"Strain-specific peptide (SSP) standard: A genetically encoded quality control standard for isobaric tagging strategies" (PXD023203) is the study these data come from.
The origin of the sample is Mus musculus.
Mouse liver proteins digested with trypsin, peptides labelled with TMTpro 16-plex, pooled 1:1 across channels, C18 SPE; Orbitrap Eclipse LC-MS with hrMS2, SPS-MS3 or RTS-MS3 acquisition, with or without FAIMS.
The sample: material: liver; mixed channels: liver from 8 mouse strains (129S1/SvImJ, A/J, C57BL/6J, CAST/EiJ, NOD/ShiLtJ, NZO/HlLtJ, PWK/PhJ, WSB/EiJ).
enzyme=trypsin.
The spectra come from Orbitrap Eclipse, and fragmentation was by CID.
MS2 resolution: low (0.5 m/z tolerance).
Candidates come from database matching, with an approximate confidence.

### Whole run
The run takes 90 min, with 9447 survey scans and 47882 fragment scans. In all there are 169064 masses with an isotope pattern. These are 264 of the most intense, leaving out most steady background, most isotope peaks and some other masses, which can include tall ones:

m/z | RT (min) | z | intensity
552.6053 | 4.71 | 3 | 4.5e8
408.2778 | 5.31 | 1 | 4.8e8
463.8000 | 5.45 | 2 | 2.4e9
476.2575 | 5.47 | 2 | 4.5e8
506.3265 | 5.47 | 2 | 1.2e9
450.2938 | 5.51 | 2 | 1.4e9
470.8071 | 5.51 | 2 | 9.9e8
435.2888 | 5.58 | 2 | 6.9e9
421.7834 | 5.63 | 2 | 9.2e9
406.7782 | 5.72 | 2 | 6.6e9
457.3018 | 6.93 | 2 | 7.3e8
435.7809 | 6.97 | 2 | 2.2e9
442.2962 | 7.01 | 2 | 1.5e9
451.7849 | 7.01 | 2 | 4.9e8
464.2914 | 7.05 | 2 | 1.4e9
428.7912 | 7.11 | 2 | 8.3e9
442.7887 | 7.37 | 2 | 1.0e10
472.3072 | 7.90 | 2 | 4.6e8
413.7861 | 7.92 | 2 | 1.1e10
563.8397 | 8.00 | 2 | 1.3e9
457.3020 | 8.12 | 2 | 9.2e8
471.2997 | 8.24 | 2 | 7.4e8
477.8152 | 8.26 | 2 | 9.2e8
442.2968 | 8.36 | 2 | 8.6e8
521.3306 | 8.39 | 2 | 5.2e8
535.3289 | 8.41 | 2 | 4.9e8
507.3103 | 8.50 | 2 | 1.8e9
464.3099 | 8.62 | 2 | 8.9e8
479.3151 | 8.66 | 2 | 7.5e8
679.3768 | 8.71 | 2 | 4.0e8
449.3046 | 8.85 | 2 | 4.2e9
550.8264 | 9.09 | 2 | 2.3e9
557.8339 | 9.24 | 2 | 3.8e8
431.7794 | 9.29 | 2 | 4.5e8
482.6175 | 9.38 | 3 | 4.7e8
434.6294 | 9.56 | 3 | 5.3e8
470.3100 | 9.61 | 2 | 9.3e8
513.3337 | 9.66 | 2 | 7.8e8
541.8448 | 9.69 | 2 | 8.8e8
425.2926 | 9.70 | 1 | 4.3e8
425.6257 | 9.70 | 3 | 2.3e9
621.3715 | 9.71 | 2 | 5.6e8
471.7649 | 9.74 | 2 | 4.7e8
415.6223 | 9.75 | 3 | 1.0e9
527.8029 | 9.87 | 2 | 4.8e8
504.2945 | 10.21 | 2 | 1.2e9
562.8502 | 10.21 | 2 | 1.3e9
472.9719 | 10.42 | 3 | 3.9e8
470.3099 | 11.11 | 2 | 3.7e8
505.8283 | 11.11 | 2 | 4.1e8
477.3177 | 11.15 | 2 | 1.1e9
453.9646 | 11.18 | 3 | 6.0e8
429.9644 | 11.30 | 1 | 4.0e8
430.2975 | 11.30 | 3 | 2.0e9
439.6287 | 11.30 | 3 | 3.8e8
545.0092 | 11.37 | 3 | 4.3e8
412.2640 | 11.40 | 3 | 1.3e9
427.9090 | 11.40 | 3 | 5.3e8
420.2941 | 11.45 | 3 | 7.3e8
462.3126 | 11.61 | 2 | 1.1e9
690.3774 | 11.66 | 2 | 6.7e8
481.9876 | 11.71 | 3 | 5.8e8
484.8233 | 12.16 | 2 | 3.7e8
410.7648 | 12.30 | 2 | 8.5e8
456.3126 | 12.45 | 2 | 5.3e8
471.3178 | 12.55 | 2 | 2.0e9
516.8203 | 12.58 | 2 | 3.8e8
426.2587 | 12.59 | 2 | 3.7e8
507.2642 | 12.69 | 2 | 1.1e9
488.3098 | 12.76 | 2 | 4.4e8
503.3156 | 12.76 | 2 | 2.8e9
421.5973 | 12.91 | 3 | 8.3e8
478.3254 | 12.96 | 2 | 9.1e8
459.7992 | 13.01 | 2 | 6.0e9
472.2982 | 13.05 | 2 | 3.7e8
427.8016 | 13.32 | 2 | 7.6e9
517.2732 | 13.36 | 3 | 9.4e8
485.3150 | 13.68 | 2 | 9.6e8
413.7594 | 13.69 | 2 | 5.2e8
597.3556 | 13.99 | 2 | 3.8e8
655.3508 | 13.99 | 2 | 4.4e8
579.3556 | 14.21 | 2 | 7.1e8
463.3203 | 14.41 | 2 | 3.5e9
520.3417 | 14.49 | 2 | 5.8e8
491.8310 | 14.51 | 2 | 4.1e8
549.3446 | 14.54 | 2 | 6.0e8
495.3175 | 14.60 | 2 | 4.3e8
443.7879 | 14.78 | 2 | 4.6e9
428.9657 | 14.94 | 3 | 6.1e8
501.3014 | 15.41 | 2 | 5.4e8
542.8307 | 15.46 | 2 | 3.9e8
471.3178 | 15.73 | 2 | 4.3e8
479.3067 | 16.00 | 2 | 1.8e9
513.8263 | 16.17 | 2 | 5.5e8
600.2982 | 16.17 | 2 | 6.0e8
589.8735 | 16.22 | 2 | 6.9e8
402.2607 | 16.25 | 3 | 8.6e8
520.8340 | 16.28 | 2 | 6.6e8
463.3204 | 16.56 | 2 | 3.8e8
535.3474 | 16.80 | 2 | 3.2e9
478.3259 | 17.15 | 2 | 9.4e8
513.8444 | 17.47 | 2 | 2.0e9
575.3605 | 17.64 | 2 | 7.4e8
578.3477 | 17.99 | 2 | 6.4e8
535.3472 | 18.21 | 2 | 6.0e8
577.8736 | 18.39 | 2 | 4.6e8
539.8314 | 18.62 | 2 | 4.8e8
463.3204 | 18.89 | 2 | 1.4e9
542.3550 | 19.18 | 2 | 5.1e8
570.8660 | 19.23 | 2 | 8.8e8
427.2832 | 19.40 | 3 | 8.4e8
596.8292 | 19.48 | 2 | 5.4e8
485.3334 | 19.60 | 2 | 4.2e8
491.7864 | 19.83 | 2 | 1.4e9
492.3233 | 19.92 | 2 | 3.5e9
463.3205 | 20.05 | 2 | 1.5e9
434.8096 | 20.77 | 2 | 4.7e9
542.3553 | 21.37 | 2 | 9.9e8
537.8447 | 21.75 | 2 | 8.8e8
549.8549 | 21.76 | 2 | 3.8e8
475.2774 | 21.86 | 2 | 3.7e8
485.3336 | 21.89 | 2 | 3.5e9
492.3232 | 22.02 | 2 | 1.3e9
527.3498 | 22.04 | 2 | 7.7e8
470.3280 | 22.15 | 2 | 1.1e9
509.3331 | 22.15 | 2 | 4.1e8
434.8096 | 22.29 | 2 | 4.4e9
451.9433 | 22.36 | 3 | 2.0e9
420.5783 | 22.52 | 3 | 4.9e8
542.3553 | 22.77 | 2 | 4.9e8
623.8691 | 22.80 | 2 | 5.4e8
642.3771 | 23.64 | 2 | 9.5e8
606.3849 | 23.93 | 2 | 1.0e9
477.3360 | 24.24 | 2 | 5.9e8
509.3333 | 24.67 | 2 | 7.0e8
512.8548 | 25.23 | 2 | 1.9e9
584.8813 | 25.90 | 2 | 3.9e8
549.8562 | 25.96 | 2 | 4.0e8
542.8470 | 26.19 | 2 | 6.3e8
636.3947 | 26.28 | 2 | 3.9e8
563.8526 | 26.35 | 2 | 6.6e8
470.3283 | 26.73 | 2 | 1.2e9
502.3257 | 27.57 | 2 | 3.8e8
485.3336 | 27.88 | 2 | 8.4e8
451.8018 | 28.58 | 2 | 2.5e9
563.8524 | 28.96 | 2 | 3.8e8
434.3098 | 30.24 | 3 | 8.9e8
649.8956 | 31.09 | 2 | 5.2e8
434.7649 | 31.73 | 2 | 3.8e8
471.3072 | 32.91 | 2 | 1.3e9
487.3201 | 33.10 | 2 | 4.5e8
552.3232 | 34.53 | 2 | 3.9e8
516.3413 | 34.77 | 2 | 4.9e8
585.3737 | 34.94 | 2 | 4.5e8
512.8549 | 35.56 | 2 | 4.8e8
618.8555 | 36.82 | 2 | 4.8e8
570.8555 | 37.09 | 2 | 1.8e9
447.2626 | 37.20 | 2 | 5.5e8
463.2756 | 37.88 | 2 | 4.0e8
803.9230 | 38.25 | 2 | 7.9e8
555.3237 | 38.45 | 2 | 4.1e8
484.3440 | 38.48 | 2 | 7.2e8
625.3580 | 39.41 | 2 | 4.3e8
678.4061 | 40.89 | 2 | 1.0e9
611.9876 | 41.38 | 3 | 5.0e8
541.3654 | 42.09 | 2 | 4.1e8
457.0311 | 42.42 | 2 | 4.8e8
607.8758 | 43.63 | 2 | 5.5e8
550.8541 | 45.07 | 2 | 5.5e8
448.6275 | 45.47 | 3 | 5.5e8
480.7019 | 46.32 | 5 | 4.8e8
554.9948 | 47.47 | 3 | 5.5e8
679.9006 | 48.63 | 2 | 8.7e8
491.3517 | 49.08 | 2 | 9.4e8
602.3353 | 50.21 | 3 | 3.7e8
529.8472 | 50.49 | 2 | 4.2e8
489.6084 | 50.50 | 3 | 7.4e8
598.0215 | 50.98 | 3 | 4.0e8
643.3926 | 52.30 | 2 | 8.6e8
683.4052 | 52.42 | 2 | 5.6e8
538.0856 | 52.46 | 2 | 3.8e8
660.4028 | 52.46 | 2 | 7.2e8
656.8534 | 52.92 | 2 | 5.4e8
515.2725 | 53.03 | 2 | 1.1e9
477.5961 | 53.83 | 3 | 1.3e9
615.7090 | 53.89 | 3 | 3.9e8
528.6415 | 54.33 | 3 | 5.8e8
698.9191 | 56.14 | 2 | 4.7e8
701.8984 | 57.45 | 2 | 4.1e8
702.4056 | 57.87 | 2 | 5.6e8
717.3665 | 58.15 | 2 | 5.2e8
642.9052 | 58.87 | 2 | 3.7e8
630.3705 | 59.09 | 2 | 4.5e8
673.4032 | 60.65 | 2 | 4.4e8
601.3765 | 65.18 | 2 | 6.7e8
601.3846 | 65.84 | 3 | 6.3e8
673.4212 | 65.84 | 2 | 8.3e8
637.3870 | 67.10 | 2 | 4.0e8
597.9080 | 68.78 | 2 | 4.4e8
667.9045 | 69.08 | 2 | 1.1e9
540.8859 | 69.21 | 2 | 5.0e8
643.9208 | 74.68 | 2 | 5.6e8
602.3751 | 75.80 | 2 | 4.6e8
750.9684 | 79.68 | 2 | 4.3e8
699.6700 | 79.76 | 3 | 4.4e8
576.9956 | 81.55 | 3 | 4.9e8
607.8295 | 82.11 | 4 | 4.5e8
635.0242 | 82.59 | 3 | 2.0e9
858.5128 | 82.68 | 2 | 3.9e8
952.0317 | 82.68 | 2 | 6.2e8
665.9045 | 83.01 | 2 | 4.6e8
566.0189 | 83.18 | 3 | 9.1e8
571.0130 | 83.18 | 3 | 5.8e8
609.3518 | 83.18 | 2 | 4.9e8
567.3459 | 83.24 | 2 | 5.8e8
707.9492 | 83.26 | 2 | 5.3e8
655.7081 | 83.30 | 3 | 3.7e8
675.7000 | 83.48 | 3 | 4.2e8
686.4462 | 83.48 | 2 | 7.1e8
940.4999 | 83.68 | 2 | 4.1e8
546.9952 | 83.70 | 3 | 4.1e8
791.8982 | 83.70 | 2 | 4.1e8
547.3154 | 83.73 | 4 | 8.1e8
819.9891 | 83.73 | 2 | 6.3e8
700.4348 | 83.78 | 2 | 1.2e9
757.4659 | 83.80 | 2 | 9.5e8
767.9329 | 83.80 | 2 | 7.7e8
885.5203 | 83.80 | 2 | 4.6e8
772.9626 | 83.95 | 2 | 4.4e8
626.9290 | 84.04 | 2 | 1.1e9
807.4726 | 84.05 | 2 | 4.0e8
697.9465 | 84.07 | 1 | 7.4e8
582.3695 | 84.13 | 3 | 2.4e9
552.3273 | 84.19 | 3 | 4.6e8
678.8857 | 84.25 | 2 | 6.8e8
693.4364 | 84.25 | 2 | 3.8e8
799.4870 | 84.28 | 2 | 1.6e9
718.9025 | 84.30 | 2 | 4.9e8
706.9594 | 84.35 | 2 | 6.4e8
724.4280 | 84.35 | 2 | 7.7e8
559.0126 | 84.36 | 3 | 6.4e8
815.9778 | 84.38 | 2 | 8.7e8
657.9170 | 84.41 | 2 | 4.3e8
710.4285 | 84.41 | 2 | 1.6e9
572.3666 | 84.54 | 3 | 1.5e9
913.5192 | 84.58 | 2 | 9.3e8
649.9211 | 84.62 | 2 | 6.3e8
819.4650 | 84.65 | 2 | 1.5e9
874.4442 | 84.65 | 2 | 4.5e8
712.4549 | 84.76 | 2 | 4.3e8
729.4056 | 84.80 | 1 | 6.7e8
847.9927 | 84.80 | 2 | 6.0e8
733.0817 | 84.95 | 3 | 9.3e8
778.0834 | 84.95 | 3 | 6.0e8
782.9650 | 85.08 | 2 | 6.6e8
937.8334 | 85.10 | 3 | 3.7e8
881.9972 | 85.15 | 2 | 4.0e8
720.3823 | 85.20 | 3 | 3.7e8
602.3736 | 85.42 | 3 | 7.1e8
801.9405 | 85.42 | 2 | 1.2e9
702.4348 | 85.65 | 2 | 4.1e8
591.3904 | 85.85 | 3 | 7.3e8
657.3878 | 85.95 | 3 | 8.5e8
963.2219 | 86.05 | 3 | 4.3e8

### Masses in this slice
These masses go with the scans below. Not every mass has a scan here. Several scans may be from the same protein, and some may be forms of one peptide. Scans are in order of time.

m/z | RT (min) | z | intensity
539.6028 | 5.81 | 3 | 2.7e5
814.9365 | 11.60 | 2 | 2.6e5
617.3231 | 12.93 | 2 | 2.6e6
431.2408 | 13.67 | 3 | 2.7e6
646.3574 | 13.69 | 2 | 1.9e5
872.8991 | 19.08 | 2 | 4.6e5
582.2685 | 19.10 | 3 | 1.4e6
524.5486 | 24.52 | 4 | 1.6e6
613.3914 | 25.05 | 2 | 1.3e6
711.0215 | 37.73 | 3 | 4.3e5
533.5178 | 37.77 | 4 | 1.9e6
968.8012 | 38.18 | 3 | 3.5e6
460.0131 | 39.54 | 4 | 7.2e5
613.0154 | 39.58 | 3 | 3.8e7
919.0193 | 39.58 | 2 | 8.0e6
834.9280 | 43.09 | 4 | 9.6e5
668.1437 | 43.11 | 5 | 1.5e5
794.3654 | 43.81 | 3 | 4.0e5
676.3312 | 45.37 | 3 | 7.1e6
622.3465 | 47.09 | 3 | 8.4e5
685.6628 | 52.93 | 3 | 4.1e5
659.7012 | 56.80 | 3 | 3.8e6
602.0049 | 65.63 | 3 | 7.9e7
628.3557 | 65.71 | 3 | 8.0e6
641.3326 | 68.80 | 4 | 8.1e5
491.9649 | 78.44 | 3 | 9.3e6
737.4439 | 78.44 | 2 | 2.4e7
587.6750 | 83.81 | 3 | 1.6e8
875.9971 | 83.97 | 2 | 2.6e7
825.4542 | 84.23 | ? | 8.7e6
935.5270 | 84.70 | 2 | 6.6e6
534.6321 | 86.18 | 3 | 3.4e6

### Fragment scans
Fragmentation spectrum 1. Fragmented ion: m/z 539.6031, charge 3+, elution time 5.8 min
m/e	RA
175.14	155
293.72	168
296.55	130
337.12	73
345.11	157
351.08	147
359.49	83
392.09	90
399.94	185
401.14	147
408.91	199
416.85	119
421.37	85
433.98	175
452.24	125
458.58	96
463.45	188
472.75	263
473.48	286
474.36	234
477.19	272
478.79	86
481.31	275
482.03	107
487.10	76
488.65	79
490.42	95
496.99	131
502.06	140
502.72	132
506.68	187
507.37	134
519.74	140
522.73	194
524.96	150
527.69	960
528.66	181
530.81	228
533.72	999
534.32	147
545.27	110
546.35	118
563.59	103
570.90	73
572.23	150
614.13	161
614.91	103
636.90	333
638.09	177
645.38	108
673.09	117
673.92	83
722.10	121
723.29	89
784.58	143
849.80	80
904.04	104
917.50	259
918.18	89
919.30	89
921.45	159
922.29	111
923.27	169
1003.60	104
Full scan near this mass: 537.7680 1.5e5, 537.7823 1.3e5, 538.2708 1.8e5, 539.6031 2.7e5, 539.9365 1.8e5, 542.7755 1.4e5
What each peak is: 175.14 y1, 345.11 y3, 545.27 y5, 337.12 y6 2+, 458.58 y8 2+, 1003.60 y9, 570.90 y10 2+, 477.19 b2, 614.13 b3, 351.08 b4 2+, 408.91 b5 2+, 472.75 b6 2+, 572.23 b8 2+, 636.90 b9 2+, 722.10 b11 2+, 527.69 b7-H2O 2+, 533.72 prec-H2O 3+
Hits:
- (tmtpro)-GDHSDQQAELGR - 0.99

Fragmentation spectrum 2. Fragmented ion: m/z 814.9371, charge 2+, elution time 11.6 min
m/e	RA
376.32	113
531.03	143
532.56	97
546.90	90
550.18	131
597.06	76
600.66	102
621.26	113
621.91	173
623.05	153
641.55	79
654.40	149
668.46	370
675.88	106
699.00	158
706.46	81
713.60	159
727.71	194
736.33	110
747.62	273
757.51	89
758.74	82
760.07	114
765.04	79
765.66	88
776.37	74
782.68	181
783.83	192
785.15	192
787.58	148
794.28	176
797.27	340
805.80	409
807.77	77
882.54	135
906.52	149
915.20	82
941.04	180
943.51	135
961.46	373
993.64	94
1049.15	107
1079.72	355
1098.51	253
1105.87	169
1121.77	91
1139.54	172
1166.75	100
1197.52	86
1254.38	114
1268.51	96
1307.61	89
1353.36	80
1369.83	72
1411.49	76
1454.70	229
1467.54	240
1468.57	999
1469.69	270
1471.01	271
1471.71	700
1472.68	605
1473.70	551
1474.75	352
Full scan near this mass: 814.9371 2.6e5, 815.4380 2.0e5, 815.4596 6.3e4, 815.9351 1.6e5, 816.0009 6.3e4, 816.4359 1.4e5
What each peak is: 668.46 y5, 882.54 y7, 1139.54 y9, 961.46 b6, 1098.51 b7, 1197.52 b8, 1454.70 b10, 943.51 b6-H2O, 1307.61 b9-H2O, 805.80 prec-H2O 2+
Hits:
- (tmtpro)-GQQETLHVQER - 0.98

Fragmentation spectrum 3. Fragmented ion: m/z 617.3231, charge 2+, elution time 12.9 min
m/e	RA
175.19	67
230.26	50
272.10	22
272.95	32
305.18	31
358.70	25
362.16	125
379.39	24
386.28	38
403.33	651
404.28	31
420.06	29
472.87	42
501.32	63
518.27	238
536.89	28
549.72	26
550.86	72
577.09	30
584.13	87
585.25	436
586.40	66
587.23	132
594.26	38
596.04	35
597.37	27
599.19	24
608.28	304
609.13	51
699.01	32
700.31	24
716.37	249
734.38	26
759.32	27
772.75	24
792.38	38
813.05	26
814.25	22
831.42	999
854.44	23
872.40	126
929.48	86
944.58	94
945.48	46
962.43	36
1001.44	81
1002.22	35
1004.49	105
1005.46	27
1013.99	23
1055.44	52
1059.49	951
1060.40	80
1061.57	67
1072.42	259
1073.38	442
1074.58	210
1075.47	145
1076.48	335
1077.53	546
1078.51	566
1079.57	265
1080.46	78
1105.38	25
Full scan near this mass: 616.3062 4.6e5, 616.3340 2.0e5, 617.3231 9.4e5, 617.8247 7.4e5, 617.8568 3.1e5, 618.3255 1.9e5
What each peak is: 175.19 y1, 403.33 y3, 518.27 y4, 872.40 y7, 362.16 b1, 587.23 b3, 716.37 b4, 831.42 b5, 944.58 b6, 1059.49 b7, 272.10 y2-H2O, 386.28 y3-NH3, 854.44 y7-H2O, 608.28 prec-H2O 2+, 404.28 y3 M+1, 945.48 b6 M+1, 1060.40 b7 M+1
Hits:
- (tmtpro)-GPQEDLDR - 0.99

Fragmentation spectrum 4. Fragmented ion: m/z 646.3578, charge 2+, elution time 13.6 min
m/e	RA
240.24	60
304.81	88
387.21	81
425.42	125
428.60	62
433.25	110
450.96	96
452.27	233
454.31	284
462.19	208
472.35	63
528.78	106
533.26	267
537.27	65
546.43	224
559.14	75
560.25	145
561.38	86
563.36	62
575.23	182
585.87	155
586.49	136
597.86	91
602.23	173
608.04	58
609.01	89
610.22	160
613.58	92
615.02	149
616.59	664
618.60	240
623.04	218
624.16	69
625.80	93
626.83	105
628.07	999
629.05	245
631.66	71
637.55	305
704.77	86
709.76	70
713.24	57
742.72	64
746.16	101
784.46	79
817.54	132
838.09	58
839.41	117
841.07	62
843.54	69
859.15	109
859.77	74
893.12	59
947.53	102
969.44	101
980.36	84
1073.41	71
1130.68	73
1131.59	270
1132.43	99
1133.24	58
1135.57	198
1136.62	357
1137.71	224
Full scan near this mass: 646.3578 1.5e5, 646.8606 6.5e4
What each peak is: 454.31 y4, 746.16 y6, 433.25 b1, 546.43 b2, 980.36 b6, 637.55 prec-H2O 2+
Hits:
- (tmtpro)-QLYEAAHR - 0.90

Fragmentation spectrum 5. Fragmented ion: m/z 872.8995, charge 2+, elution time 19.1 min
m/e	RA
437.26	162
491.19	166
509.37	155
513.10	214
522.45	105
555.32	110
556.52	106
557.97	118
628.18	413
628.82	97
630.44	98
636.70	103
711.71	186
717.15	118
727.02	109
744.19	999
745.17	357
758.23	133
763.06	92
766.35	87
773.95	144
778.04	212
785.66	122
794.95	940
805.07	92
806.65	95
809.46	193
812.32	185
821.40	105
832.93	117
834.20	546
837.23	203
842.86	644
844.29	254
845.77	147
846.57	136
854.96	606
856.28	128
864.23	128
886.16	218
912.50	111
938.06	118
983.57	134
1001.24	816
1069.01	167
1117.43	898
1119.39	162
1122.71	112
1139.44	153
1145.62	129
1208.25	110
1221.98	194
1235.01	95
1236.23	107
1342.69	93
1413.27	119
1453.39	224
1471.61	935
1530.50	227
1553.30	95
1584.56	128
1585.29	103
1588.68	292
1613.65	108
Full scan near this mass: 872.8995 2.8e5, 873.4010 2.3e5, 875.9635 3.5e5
What each peak is: 630.44 y5, 744.19 y6, 1117.43 y9, 513.10 b2, 628.18 b3, 886.16 b5, 1001.24 b6, 1471.61 b10, 1453.39 b10-H2O, 745.17 y6 M+1
Hits:
- (tmtpro)-GEDEEDNNLEVR and a sodium ion in place of a proton (+21.982 Da), position not fixed by the fragments - 0.90

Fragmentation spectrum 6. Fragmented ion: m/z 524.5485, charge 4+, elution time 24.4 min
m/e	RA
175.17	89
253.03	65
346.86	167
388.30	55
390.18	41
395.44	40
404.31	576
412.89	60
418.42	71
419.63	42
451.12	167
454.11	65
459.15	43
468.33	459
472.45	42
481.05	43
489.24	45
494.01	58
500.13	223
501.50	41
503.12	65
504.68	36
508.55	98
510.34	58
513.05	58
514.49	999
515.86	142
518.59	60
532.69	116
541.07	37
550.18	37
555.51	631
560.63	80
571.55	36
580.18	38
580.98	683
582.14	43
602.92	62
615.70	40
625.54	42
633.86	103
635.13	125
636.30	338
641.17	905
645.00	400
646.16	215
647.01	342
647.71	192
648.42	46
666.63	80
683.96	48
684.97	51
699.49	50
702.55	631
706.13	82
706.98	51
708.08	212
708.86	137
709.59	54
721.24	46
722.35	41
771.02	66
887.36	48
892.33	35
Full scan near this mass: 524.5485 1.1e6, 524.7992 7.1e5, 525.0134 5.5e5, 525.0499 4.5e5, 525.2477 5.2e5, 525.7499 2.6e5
What each peak is: 175.17 y1, 500.13 y4, 580.98 y7 2+, 645.00 y8 2+, 702.55 y9 2+, 771.02 y10 2+, 514.49 y10 3+, 418.42 b1, 555.51 b2, 346.86 b3 2+, 404.31 b4 2+, 468.33 b5 2+, 641.17 b11 3+, 532.69 y6 2+ or b8 3+
Hits:
- (tmtpro)-IHHDQPMK(tmtpro)PLDR - 0.99

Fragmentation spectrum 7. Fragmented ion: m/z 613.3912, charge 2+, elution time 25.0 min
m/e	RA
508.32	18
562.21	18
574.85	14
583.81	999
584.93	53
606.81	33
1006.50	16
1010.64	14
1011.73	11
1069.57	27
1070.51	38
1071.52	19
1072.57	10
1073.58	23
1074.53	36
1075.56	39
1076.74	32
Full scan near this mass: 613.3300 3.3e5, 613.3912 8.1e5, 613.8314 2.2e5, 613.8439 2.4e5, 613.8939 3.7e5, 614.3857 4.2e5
What each peak is: no assignments
Hits: no confident match

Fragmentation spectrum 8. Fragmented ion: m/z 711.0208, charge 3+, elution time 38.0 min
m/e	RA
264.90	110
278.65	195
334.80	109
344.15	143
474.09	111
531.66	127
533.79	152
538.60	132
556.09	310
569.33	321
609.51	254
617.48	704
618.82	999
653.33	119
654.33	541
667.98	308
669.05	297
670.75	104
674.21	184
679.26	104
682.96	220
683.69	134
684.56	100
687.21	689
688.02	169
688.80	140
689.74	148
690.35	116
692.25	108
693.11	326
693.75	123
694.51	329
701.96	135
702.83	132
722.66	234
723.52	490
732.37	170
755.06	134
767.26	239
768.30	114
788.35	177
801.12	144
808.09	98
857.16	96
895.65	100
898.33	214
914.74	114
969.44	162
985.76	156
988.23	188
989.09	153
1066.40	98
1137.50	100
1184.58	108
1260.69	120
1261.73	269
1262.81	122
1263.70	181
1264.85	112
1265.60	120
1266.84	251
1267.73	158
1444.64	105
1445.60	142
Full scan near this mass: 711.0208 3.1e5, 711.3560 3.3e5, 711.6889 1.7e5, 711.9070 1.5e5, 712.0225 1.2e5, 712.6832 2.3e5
What each peak is: 334.80 y5 2+, 767.26 y6, 898.33 y7, 969.44 y8, 1184.58 y10, 1444.64 y12, 722.66 y12 2+, 788.35 y13 2+, 556.09 b2, 278.65 b2 2+, 687.21 b3, 344.15 b3 2+, 474.09 b5 2+, 617.48 b8 2+, 682.96 b9 2+, 732.37 b10 2+, 914.74 b13 2+, 1066.40 y9-NH3, 1445.60 b10-H2O, 688.02 b3 M+1, 768.30 y6 M+1
Hits:
- (tmtpro)-NHMPYTNAMVHEVQR - 0.99

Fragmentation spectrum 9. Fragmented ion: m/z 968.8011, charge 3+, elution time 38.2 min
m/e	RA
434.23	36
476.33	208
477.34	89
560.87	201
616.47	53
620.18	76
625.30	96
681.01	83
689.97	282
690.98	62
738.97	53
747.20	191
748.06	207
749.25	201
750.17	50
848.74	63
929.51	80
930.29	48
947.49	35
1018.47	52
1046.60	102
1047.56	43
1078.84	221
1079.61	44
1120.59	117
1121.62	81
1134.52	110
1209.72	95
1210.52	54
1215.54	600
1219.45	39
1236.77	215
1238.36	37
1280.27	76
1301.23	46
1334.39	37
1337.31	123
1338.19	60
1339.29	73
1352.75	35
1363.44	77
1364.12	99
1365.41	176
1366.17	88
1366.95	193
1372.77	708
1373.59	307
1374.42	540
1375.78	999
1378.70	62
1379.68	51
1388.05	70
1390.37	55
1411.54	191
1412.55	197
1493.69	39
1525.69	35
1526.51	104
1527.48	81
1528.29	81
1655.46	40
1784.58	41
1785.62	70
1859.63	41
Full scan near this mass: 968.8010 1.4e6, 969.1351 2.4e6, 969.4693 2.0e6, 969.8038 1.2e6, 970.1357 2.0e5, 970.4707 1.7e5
What each peak is: 476.33 y4, 1120.59 y7, 560.87 y7 2+, 625.30 y8 2+, 1378.70 y9, 689.97 y9 2+, 1493.69 y10, 747.20 y10 2+, 848.74 y12 2+, 1078.84 y16 2+, 434.23 b1, 620.18 b3, 947.49 b6, 1046.60 b7, 1209.72 b8, 1411.54 b10, 1526.51 b11, 1784.58 b13, 1215.54 b16 2+, 1365.41 b19 2+, 929.51 b6-H2O, 1018.47 a7, 1134.52 y17-NH3 2+ or y17-H2O 2+, 477.34 y4 M+1, 1047.56 b7 M+1, 1121.62 y7 M+1, 1210.52 b8 M+1, 1379.68 y9 M+1, 1412.55 b10 M+1, 1527.48 b11 M+1
Hits:
- (tmtpro)-EGEEPTVYSDDEEPK(tmtpro)DETAR - 0.99

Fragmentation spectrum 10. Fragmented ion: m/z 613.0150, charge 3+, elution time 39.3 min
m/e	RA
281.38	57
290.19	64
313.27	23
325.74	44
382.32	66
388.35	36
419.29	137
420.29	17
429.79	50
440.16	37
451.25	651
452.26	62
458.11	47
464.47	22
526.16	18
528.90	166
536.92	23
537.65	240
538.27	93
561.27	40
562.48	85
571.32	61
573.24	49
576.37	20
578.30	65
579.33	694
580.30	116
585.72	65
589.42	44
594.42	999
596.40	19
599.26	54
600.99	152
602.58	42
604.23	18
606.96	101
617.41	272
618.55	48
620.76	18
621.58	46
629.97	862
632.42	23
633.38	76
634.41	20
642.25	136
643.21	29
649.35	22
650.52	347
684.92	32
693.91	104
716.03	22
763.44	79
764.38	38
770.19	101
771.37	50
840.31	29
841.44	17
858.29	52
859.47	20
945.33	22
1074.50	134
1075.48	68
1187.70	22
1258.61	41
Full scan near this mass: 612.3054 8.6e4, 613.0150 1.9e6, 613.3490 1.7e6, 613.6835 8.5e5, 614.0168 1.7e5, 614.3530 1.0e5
What each peak is: 451.25 y1, 579.33 y2, 290.19 y2 2+, 650.52 y3, 325.74 y3 2+, 763.44 y4, 382.32 y4 2+, 562.48 y8 2+, 419.29 b1, 617.41 b3, 858.29 b6, 429.79 b6 2+, 945.33 b7, 1074.50 b8, 537.65 b8 2+, 1187.70 b9, 594.42 b9 2+, 1258.61 b10, 629.97 b10 2+, 693.91 b11 2+, 632.42 y3-H2O, 633.38 y3-NH3, 599.26 b3-H2O, 528.90 b8-H2O 2+, 684.92 b11-H2O 2+, 589.42 a3, 606.96 prec-H2O 3+, 420.29 b1 M+1, 452.26 y1 M+1, 580.30 y2 M+1, 618.55 b3 M+1, 634.41 y3-NH3 M+1, 764.38 y4 M+1, 859.47 b6 M+1, 1075.48 b8 M+1
Hits:
- (tmtpro)-NPTPGSSELAQK(tmtpro) - 0.99

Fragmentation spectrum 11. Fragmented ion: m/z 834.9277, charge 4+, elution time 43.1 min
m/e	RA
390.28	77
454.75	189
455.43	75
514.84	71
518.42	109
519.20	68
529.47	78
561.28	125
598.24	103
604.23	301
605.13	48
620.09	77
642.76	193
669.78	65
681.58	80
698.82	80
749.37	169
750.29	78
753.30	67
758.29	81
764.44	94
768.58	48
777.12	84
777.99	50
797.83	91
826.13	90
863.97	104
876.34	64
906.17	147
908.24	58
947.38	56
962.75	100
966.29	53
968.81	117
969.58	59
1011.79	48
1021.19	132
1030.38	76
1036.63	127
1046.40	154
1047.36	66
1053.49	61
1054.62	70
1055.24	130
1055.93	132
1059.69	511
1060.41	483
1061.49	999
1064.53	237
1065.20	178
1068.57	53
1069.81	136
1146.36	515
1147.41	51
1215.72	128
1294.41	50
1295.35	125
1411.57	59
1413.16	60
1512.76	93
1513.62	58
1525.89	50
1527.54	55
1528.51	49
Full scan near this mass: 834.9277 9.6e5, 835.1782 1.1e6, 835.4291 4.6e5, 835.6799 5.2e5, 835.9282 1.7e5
Compared with scan 9, this peptide measures about 432.30 Da heavier. Shared peaks include scan 9's b6, b7 and b10. Moved by the same mass, divided by the ion's charge: scan 9's y7 2+ to 777.12 (y8 2+ here), y9 2+ to 906.17 (y10 2+ here), y12 2+ to 1064.53 (y13 2+ here).
What each peak is: 390.28 y4 2+, 454.75 y5 2+, 777.12 y8 2+, 906.17 y10 2+, 604.23 y10 3+, 642.76 y11 3+, 1021.19 y12 2+, 1064.53 y13 2+, 1146.36 y14 2+, 797.83 y15 3+, 968.81 y20 3+, 749.37 b4, 947.38 b6, 1046.40 b7, 1411.57 b10, 750.29 b4 M+1, 1047.36 b7 M+1
Hits:
- (tmtpro)-EGEEPTVYSDDEEPK(tmtpro)DETARK(tmtpro) - 0.99

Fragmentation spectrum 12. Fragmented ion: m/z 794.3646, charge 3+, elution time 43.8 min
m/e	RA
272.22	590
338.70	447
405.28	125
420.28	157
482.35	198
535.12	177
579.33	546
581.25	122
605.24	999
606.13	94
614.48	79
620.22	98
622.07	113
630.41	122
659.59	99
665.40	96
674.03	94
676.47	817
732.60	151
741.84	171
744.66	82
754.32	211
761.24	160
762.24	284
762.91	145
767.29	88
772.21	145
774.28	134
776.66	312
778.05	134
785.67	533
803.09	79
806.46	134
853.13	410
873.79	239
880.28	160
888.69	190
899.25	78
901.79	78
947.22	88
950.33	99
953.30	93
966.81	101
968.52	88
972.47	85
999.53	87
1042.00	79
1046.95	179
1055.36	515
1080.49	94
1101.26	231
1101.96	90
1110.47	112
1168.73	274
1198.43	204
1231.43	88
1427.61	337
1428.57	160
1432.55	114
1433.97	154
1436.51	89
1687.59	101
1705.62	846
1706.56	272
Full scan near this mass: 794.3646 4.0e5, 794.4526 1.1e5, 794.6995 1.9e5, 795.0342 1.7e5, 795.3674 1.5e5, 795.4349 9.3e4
What each peak is: 272.22 y2, 482.35 y4, 579.33 y5, 676.47 y6, 338.70 y6 2+, 1436.51 y13, 776.66 y14 2+, 953.30 y18 2+, 605.24 b3, 1231.43 b10, 674.03 b11 2+, 1705.62 b14, 853.13 b14 2+, 901.79 b15 2+, 950.33 b16 2+, 1055.36 b18 2+, 767.29 y14-H2O 2+, 803.09 y15-H2O 2+, 606.13 b3 M+1, 1706.56 b14 M+1
Hits:
- (tmtpro)-GDQPGAS(fo)GDNDDDEPPPLPR - 0.30
- something unlisted - 0.70

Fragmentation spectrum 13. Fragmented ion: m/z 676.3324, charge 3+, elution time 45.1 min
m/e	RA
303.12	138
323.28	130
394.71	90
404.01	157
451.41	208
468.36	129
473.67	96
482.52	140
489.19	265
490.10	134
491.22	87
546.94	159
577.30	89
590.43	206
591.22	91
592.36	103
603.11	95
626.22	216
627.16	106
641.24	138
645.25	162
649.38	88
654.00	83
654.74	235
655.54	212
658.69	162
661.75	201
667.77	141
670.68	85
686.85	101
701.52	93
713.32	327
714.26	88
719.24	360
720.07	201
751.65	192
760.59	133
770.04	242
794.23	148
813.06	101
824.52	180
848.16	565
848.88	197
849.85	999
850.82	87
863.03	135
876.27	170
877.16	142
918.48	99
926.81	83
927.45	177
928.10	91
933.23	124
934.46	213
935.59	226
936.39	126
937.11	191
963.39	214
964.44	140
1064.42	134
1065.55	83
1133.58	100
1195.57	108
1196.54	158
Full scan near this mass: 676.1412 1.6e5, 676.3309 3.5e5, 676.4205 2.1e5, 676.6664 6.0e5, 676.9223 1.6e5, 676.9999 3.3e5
What each peak is: 303.12 y2, 489.19 y3, 626.22 y4, 713.32 y5, 876.27 y6, 963.39 y7, 482.52 y7 2+, 546.94 y8 2+, 654.74 y10 2+, 590.43 b3, 935.59 b6, 1064.42 b7, 701.52 b10 2+, 770.04 b11 2+, 863.03 b12 2+, 926.81 b13 2+, 719.24 y11 2+ or b4, 627.16 y4 M+1, 714.26 y5 M+1, 936.39 b6 M+1, 964.44 y7 M+1, 1065.55 b7 M+1
Hits:
- (tmtpro)-VSVESEESYSHWQR - 0.99

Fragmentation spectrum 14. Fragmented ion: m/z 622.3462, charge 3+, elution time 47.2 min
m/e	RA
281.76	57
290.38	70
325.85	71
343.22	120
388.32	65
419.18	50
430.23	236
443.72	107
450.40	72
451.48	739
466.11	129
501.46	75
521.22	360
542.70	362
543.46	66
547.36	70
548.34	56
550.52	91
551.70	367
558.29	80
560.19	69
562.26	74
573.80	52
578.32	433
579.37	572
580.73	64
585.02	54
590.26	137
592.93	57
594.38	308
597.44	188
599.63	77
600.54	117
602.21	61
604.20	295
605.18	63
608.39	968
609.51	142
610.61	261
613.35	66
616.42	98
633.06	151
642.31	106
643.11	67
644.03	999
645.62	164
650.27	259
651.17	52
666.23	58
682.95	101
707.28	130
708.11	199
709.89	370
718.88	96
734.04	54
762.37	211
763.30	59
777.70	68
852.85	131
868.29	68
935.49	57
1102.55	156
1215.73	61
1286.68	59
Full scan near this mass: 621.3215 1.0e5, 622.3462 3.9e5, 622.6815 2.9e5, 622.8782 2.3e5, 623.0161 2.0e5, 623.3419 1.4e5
Relative to scan 10, the neutral mass is about 27.99 Da heavier. The peaks in common include that scan's b1, y1, y2, y2 2+, y3 and y3 2+. Shifted by that mass, divided by the ion's charge: that scan's b6 2+ to 443.72, b8 to 1102.55, b8 2+ to 551.70, b9 to 1215.73, b9 2+ to 608.39.
What each peak is: 451.48 y1, 579.37 y2, 290.38 y2 2+, 650.27 y3, 325.85 y3 2+, 610.61 y9 2+, 419.18 b1, 443.72 b6 2+, 1102.55 b8, 551.70 b8 2+, 1215.73 b9, 608.39 b9 2+, 1286.68 b10, 644.03 b10 2+, 708.11 b11 2+, 542.70 b8-H2O 2+, 616.42 prec-H2O 3+, 651.17 y3 M+1
Hits:
- (tmtpro)-NPT(fo)PGSSELAQK(tmtpro) - 0.50
- (tmtpro)-NPTPGS(fo)SELAQK(tmtpro) - 0.30
- (tmtpro)-NPTPGSS(fo)ELAQK(tmtpro) - 0.05
- something unlisted - 0.15

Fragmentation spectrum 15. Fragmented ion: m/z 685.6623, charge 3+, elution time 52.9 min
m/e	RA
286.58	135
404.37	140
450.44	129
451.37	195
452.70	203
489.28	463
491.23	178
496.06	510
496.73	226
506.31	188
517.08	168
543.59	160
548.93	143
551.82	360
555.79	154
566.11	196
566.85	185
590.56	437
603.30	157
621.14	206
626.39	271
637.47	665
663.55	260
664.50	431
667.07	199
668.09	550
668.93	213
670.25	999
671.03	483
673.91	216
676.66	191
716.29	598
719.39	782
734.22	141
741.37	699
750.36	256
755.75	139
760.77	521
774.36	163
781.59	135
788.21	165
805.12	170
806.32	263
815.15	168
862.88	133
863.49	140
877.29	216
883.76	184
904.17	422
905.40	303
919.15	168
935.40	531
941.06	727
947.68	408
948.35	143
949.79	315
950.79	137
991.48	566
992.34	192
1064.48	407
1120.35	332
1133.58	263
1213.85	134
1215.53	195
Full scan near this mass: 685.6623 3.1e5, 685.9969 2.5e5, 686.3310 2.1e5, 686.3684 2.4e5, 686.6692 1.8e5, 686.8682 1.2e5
Compared with scan 13, the neutral mass is about 27.99 Da heavier. Recurring here: scan 13's b3, b6, b7, y3 and y4. Shifted by that mass, divided by the ion's charge: scan 13's b12 2+ to 877.29, b13 2+ to 941.06, y5 to 741.37, y6 to 904.17, y7 to 991.48.
What each peak is: 489.28 y3, 626.39 y4, 741.37 y5, 904.17 y6, 452.70 y6 2+, 991.48 y7, 496.06 y7 2+, 1120.35 y8, 404.37 b1, 491.23 b2, 590.56 b3, 719.39 b4, 806.32 b5, 935.40 b6, 1064.48 b7, 877.29 b12 2+, 941.06 b13 2+, 1133.58 b8-H2O, 992.34 y7 M+1
Hits:
- (tmtpro)-VSVESEESYS(fo)HWQR - 0.90

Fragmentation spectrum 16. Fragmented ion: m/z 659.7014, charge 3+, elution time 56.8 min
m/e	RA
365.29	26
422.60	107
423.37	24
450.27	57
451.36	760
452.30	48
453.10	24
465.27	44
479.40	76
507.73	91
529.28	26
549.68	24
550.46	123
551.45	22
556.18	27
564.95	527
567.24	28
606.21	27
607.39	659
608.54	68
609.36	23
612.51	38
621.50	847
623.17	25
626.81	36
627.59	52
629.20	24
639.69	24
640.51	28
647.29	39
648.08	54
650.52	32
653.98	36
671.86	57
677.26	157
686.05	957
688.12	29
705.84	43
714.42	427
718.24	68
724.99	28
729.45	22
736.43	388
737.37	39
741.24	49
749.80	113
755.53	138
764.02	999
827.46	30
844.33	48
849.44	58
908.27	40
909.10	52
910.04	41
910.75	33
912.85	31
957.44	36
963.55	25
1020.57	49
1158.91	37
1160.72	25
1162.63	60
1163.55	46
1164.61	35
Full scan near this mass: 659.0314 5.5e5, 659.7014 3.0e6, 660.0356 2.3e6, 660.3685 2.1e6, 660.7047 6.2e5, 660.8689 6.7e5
What each peak is: 451.36 y1, 550.46 y2, 607.39 y3, 736.43 y4, 849.44 y5, 963.55 y6, 1020.57 y7, 724.99 y11 2+, 529.28 b2, 729.45 b4, 844.33 b5, 422.60 b5 2+, 957.44 b6, 479.40 b6 2+, 507.73 b7 2+, 564.95 b8 2+, 621.50 b9 2+, 686.05 b10 2+, 714.42 b11 2+, 764.02 b12 2+, 677.26 b10-H2O 2+ or b10-NH3 2+, 452.30 y1 M+1, 551.45 y2 M+1, 608.54 y3 M+1, 737.37 y4 M+1
Hits:
- (tmtpro)-SHAEDLGNLEGVK(tmtpro) - 0.99

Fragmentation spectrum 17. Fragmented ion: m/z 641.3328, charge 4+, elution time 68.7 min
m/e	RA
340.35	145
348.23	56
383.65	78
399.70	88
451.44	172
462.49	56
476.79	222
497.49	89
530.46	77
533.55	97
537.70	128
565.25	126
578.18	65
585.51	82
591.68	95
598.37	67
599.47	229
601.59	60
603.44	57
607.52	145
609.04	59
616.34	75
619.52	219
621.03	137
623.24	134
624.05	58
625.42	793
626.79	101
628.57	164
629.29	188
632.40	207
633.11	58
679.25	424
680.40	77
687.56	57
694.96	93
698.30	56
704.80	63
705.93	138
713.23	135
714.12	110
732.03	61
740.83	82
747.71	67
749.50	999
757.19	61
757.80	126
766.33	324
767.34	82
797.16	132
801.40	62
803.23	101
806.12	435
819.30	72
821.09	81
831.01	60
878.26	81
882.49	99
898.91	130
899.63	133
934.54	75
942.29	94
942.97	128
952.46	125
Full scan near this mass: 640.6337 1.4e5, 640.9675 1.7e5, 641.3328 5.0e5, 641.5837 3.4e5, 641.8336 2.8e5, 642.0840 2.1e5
What each peak is: 451.44 y1, 679.25 y3, 340.35 y3 2+, 705.93 y9 2+, 749.50 y10 2+, 806.12 y11 2+, 898.91 y12 2+, 619.52 b3, 766.33 b4, 952.46 b5, 821.09 b11 2+, 934.54 b5-H2O, 680.40 y3 M+1, 767.34 b4 M+1
Hits:
- (tmtpro)-ENAM(ox)WLSTIHHDQPMK(tmtpro) - 0.99

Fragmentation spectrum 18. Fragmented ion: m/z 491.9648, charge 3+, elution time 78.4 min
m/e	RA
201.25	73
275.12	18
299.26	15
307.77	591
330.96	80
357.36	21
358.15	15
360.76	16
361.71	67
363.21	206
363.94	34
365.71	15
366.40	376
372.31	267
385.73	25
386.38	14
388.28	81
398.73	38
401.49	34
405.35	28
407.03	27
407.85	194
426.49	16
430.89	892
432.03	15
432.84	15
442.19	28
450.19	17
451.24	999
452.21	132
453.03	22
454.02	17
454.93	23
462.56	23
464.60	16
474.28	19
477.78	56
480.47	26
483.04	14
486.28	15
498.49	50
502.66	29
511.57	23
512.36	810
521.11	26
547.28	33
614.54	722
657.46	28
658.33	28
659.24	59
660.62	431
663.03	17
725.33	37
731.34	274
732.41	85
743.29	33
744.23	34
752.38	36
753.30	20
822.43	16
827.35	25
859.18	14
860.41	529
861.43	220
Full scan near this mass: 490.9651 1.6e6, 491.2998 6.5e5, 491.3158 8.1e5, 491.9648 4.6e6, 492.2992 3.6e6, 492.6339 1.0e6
What each peak is: 451.24 y1, 307.77 y2 2+, 743.29 y3, 372.31 y3 2+, 407.85 y4 2+, 547.28 b2, 731.34 b4, 366.40 b4 2+, 860.41 b5, 430.89 b5 2+, 512.36 b6 2+, 725.33 y3-H2O, 452.21 y1 M+1, 732.41 b4 M+1, 861.43 b5 M+1
Hits:
- (tmtpro)-ELLAEYK(tmtpro) - 0.99

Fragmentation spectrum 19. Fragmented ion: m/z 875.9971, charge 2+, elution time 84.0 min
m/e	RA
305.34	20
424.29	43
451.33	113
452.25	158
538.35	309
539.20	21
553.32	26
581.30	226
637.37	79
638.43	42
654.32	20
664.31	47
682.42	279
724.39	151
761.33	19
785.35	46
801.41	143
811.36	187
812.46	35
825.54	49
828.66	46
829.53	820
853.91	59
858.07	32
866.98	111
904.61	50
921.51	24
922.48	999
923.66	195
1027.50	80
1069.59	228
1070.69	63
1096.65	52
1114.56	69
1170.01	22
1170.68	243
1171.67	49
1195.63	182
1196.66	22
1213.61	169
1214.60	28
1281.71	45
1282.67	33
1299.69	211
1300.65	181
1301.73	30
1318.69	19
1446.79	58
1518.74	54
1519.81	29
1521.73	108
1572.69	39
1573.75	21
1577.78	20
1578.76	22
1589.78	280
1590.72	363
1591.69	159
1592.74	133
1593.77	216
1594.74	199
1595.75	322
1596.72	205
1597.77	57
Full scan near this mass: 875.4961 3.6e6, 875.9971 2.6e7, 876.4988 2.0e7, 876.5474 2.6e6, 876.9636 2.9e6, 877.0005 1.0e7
What each peak is: 451.33 y1, 538.35 y2, 637.37 y3, 724.39 y4, 825.54 y5, 922.48 y6, 1069.59 y7, 1170.68 y8, 1299.69 y9, 452.25 b1, 581.30 b2, 682.42 b3, 829.53 b4, 1027.50 b6, 1114.56 b7, 1213.61 b8, 904.61 y6-H2O, 1281.71 y9-H2O, 664.31 b3-H2O, 811.36 b4-H2O, 1096.65 b7-H2O, 1195.63 b8-H2O, 424.29 a1, 553.32 a2, 654.32 a3, 801.41 a4, 866.98 prec-H2O 2+, 539.20 y2 M+1, 638.43 y3 M+1, 812.46 b4-H2O M+1, 923.66 y6 M+1, 1070.69 y7 M+1, 1171.67 y8 M+1, 1196.66 b8-H2O M+1, 1214.60 b8 M+1
Hits:
- (tmtpro)-FETFPTSVSK(tmtpro) - 0.99

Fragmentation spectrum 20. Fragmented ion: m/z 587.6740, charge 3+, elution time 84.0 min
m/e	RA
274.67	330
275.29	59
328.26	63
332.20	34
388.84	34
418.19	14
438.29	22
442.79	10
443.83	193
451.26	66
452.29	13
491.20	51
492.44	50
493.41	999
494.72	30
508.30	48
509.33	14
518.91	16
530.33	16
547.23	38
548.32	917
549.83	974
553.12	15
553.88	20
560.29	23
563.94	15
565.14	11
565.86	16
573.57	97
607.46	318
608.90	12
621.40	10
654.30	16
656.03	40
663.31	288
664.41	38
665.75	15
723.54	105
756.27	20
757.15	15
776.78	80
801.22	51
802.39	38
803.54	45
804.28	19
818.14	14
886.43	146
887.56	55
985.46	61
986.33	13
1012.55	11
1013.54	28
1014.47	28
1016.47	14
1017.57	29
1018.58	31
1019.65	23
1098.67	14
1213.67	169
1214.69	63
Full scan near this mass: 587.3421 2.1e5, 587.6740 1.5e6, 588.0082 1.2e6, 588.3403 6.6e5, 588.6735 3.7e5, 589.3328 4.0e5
What each peak is: 451.26 y1, 548.32 y2, 274.67 y2 2+, 663.31 y3, 332.20 y3 2+, 388.84 y4 2+, 438.29 y5 2+, 560.29 b3, 723.54 b4, 886.43 b5, 443.83 b5 2+, 985.46 b6, 493.41 b6 2+, 549.83 b7 2+, 1213.67 b8, 607.46 b8 2+, 656.03 b9 2+, 452.29 y1 M+1, 664.41 y3 M+1, 887.56 b5 M+1, 986.33 b6 M+1, 1214.69 b8 M+1
Hits:
- (tmtpro)-PSAYYVLDPK(tmtpro) - 0.99

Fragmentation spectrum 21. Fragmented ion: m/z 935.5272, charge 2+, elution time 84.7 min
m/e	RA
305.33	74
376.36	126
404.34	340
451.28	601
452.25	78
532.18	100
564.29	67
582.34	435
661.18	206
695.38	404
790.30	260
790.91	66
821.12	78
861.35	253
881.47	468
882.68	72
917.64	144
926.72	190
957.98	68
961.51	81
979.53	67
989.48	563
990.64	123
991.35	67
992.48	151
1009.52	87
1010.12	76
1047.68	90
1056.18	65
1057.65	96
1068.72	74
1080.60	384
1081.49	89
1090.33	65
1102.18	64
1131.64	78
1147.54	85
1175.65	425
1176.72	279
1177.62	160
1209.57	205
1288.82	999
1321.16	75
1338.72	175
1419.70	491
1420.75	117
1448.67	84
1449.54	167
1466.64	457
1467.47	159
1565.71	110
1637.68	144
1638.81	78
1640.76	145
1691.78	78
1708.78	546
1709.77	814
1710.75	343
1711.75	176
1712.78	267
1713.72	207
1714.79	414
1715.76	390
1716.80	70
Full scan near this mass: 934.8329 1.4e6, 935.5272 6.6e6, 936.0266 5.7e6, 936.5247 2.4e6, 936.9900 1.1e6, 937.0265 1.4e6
What each peak is: 451.28 y1, 582.34 y2, 695.38 y3, 881.47 y4, 1009.52 y5, 1080.60 y6, 1209.57 y7, 1338.72 y8, 1466.64 y9, 404.34 b1, 532.18 b2, 790.30 b4, 861.35 b5, 989.48 b6, 1175.65 b7, 1288.82 b8, 1419.70 b9, 564.29 y2-H2O, 992.48 y5-NH3, 1448.67 y9-H2O, 376.36 a1, 961.51 a6, 1147.54 a7, 926.72 prec-H2O 2+, 452.25 y1 M+1, 990.64 b6 M+1, 1081.49 y6 M+1, 1176.72 b7 M+1, 1420.75 b9 M+1, 1467.47 y9 M+1
Hits:
- (tmtpro)-VQEEAQWLMK(tmtpro) - 0.99

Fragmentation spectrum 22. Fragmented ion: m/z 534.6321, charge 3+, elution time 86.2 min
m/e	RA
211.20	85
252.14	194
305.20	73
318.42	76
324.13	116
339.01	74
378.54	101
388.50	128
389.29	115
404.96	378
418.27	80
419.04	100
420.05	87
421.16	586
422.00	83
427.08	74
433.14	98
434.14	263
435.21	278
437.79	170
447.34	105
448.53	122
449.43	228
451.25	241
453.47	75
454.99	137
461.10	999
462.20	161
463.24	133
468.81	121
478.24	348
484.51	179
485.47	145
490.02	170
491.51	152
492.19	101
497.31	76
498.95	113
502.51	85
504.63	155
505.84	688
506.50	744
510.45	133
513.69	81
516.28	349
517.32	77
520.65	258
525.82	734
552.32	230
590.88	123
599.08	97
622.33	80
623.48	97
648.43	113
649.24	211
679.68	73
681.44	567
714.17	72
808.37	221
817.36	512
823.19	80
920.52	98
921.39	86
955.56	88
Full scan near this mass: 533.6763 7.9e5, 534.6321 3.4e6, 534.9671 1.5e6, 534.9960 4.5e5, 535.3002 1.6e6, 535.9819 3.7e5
What each peak is: 552.32 y4, 681.44 y5, 622.33 b3, 808.37 b4, 461.10 b5 2+, 525.82 b6 2+, 714.17 b9 2+, 447.34 a2, 404.96 y3 or b4 2+
Hits:
- (tmtpro)-AVFWIEFVMR - 0.90

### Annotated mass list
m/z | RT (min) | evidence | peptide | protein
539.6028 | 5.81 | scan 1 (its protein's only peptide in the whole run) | (tmtpro)-GDHSDQQAELGR | Acox3 (rests on one peptide)
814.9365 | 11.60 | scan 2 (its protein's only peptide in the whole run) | (tmtpro)-GQQETLHVQER | Slc25a23 (rests on one peptide)
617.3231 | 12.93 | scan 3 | (tmtpro)-GPQEDLDR | Mcat
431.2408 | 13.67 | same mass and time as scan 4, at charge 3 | (tmtpro)-QLYEAAHR | Mcat
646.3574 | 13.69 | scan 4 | (tmtpro)-QLYEAAHR | Mcat
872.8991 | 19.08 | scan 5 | (tmtpro)-GEDEEDNNLEVR with a sodium ion in place of a proton (+21.982 Da); the site is not settled | Rpn1
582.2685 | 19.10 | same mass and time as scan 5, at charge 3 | (tmtpro)-GEDEEDNNLEVR, carrying a sodium ion in place of a proton (+21.982 Da) at an undetermined site | Rpn1
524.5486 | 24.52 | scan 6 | (tmtpro)-IHHDQPMK(tmtpro)PLDR | Ugt2b17
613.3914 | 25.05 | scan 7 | unassigned | -
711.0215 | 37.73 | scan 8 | (tmtpro)-NHMPYTNAMVHEVQR | Cyp2c40
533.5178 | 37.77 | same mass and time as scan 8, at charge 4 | (tmtpro)-NHMPYTNAMVHEVQR | Cyp2c40
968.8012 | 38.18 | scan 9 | (tmtpro)-EGEEPTVYSDDEEPK(tmtpro)DETAR | Pgrmc1
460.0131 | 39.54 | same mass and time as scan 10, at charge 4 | (tmtpro)-NPTPGSSELAQK(tmtpro) | Aadac
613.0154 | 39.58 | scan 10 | (tmtpro)-NPTPGSSELAQK(tmtpro) | Aadac
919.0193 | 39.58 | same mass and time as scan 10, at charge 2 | (tmtpro)-NPTPGSSELAQK(tmtpro) | Aadac
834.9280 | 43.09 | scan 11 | (tmtpro)-EGEEPTVYSDDEEPK(tmtpro)DETARK(tmtpro) | Pgrmc1
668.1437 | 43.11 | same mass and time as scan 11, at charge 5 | (tmtpro)-EGEEPTVYSDDEEPK(tmtpro)DETARK(tmtpro) | Pgrmc1
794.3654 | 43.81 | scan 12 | (tmtpro)-GDQPGAS(fo)GDNDDDEPPPLPR (only a guess) | Pgrmc1, if the peptide is right
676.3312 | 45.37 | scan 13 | (tmtpro)-VSVESEESYSHWQR | Suox
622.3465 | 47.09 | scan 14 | (tmtpro)-NPT(fo)PGSSELAQK(tmtpro) (site uncertain) | Aadac
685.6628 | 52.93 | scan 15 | (tmtpro)-VSVESEESYS(fo)HWQR | Suox
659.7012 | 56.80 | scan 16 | (tmtpro)-SHAEDLGNLEGVK(tmtpro) | Slc4a1
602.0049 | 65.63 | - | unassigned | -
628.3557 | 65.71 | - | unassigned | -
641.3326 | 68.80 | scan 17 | (tmtpro)-ENAM(ox)WLSTIHHDQPMK(tmtpro) | a variant or close relative of Ugt2b17
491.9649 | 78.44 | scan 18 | (tmtpro)-ELLAEYK(tmtpro) | Suox
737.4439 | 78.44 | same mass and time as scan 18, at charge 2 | (tmtpro)-ELLAEYK(tmtpro) | Suox
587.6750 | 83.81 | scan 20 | (tmtpro)-PSAYYVLDPK(tmtpro) | Ugt2b17
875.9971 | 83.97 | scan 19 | (tmtpro)-FETFPTSVSK(tmtpro) | Ugt2b17
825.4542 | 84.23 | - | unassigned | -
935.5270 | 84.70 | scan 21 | (tmtpro)-VQEEAQWLMK(tmtpro) | Cyp2c40
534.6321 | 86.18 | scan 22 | (tmtpro)-AVFWIEFVMR | Ugt2b17 (or a close relative)

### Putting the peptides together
- Scans 3 and 4: 2 peptides of Malonyl-CoA-acyl carrier protein transacylase, mitochondrial (Mcat, Q8R3F5). These scans cover residues 87-94 and 107-114 of its 381 residues.
- Scans 6, 17, 19, 20 and 22: 5 peptides of UDP-glucuronosyltransferase 2B17 (Ugt2b17, P17717) or of its close relatives.
- Scans 8 and 21: 2 peptides of Cytochrome P450 2C40 (Cyp2c40, P56657). These scans cover residues 145-154 and 343-357 of its 491 residues.
- Scans 9 and 11: 2 peptides of Membrane-associated progesterone receptor component 1 (Pgrmc1, O55022). These scans cover residues 173-193 of its 195 residues. Scan 12 may belong here too.
- Scans 13, 15 and 18: 2 peptides of Sulfite oxidase, mitochondrial (Suox, Q8R086). These scans cover residues 151-157 and 385-398 of its 546 residues.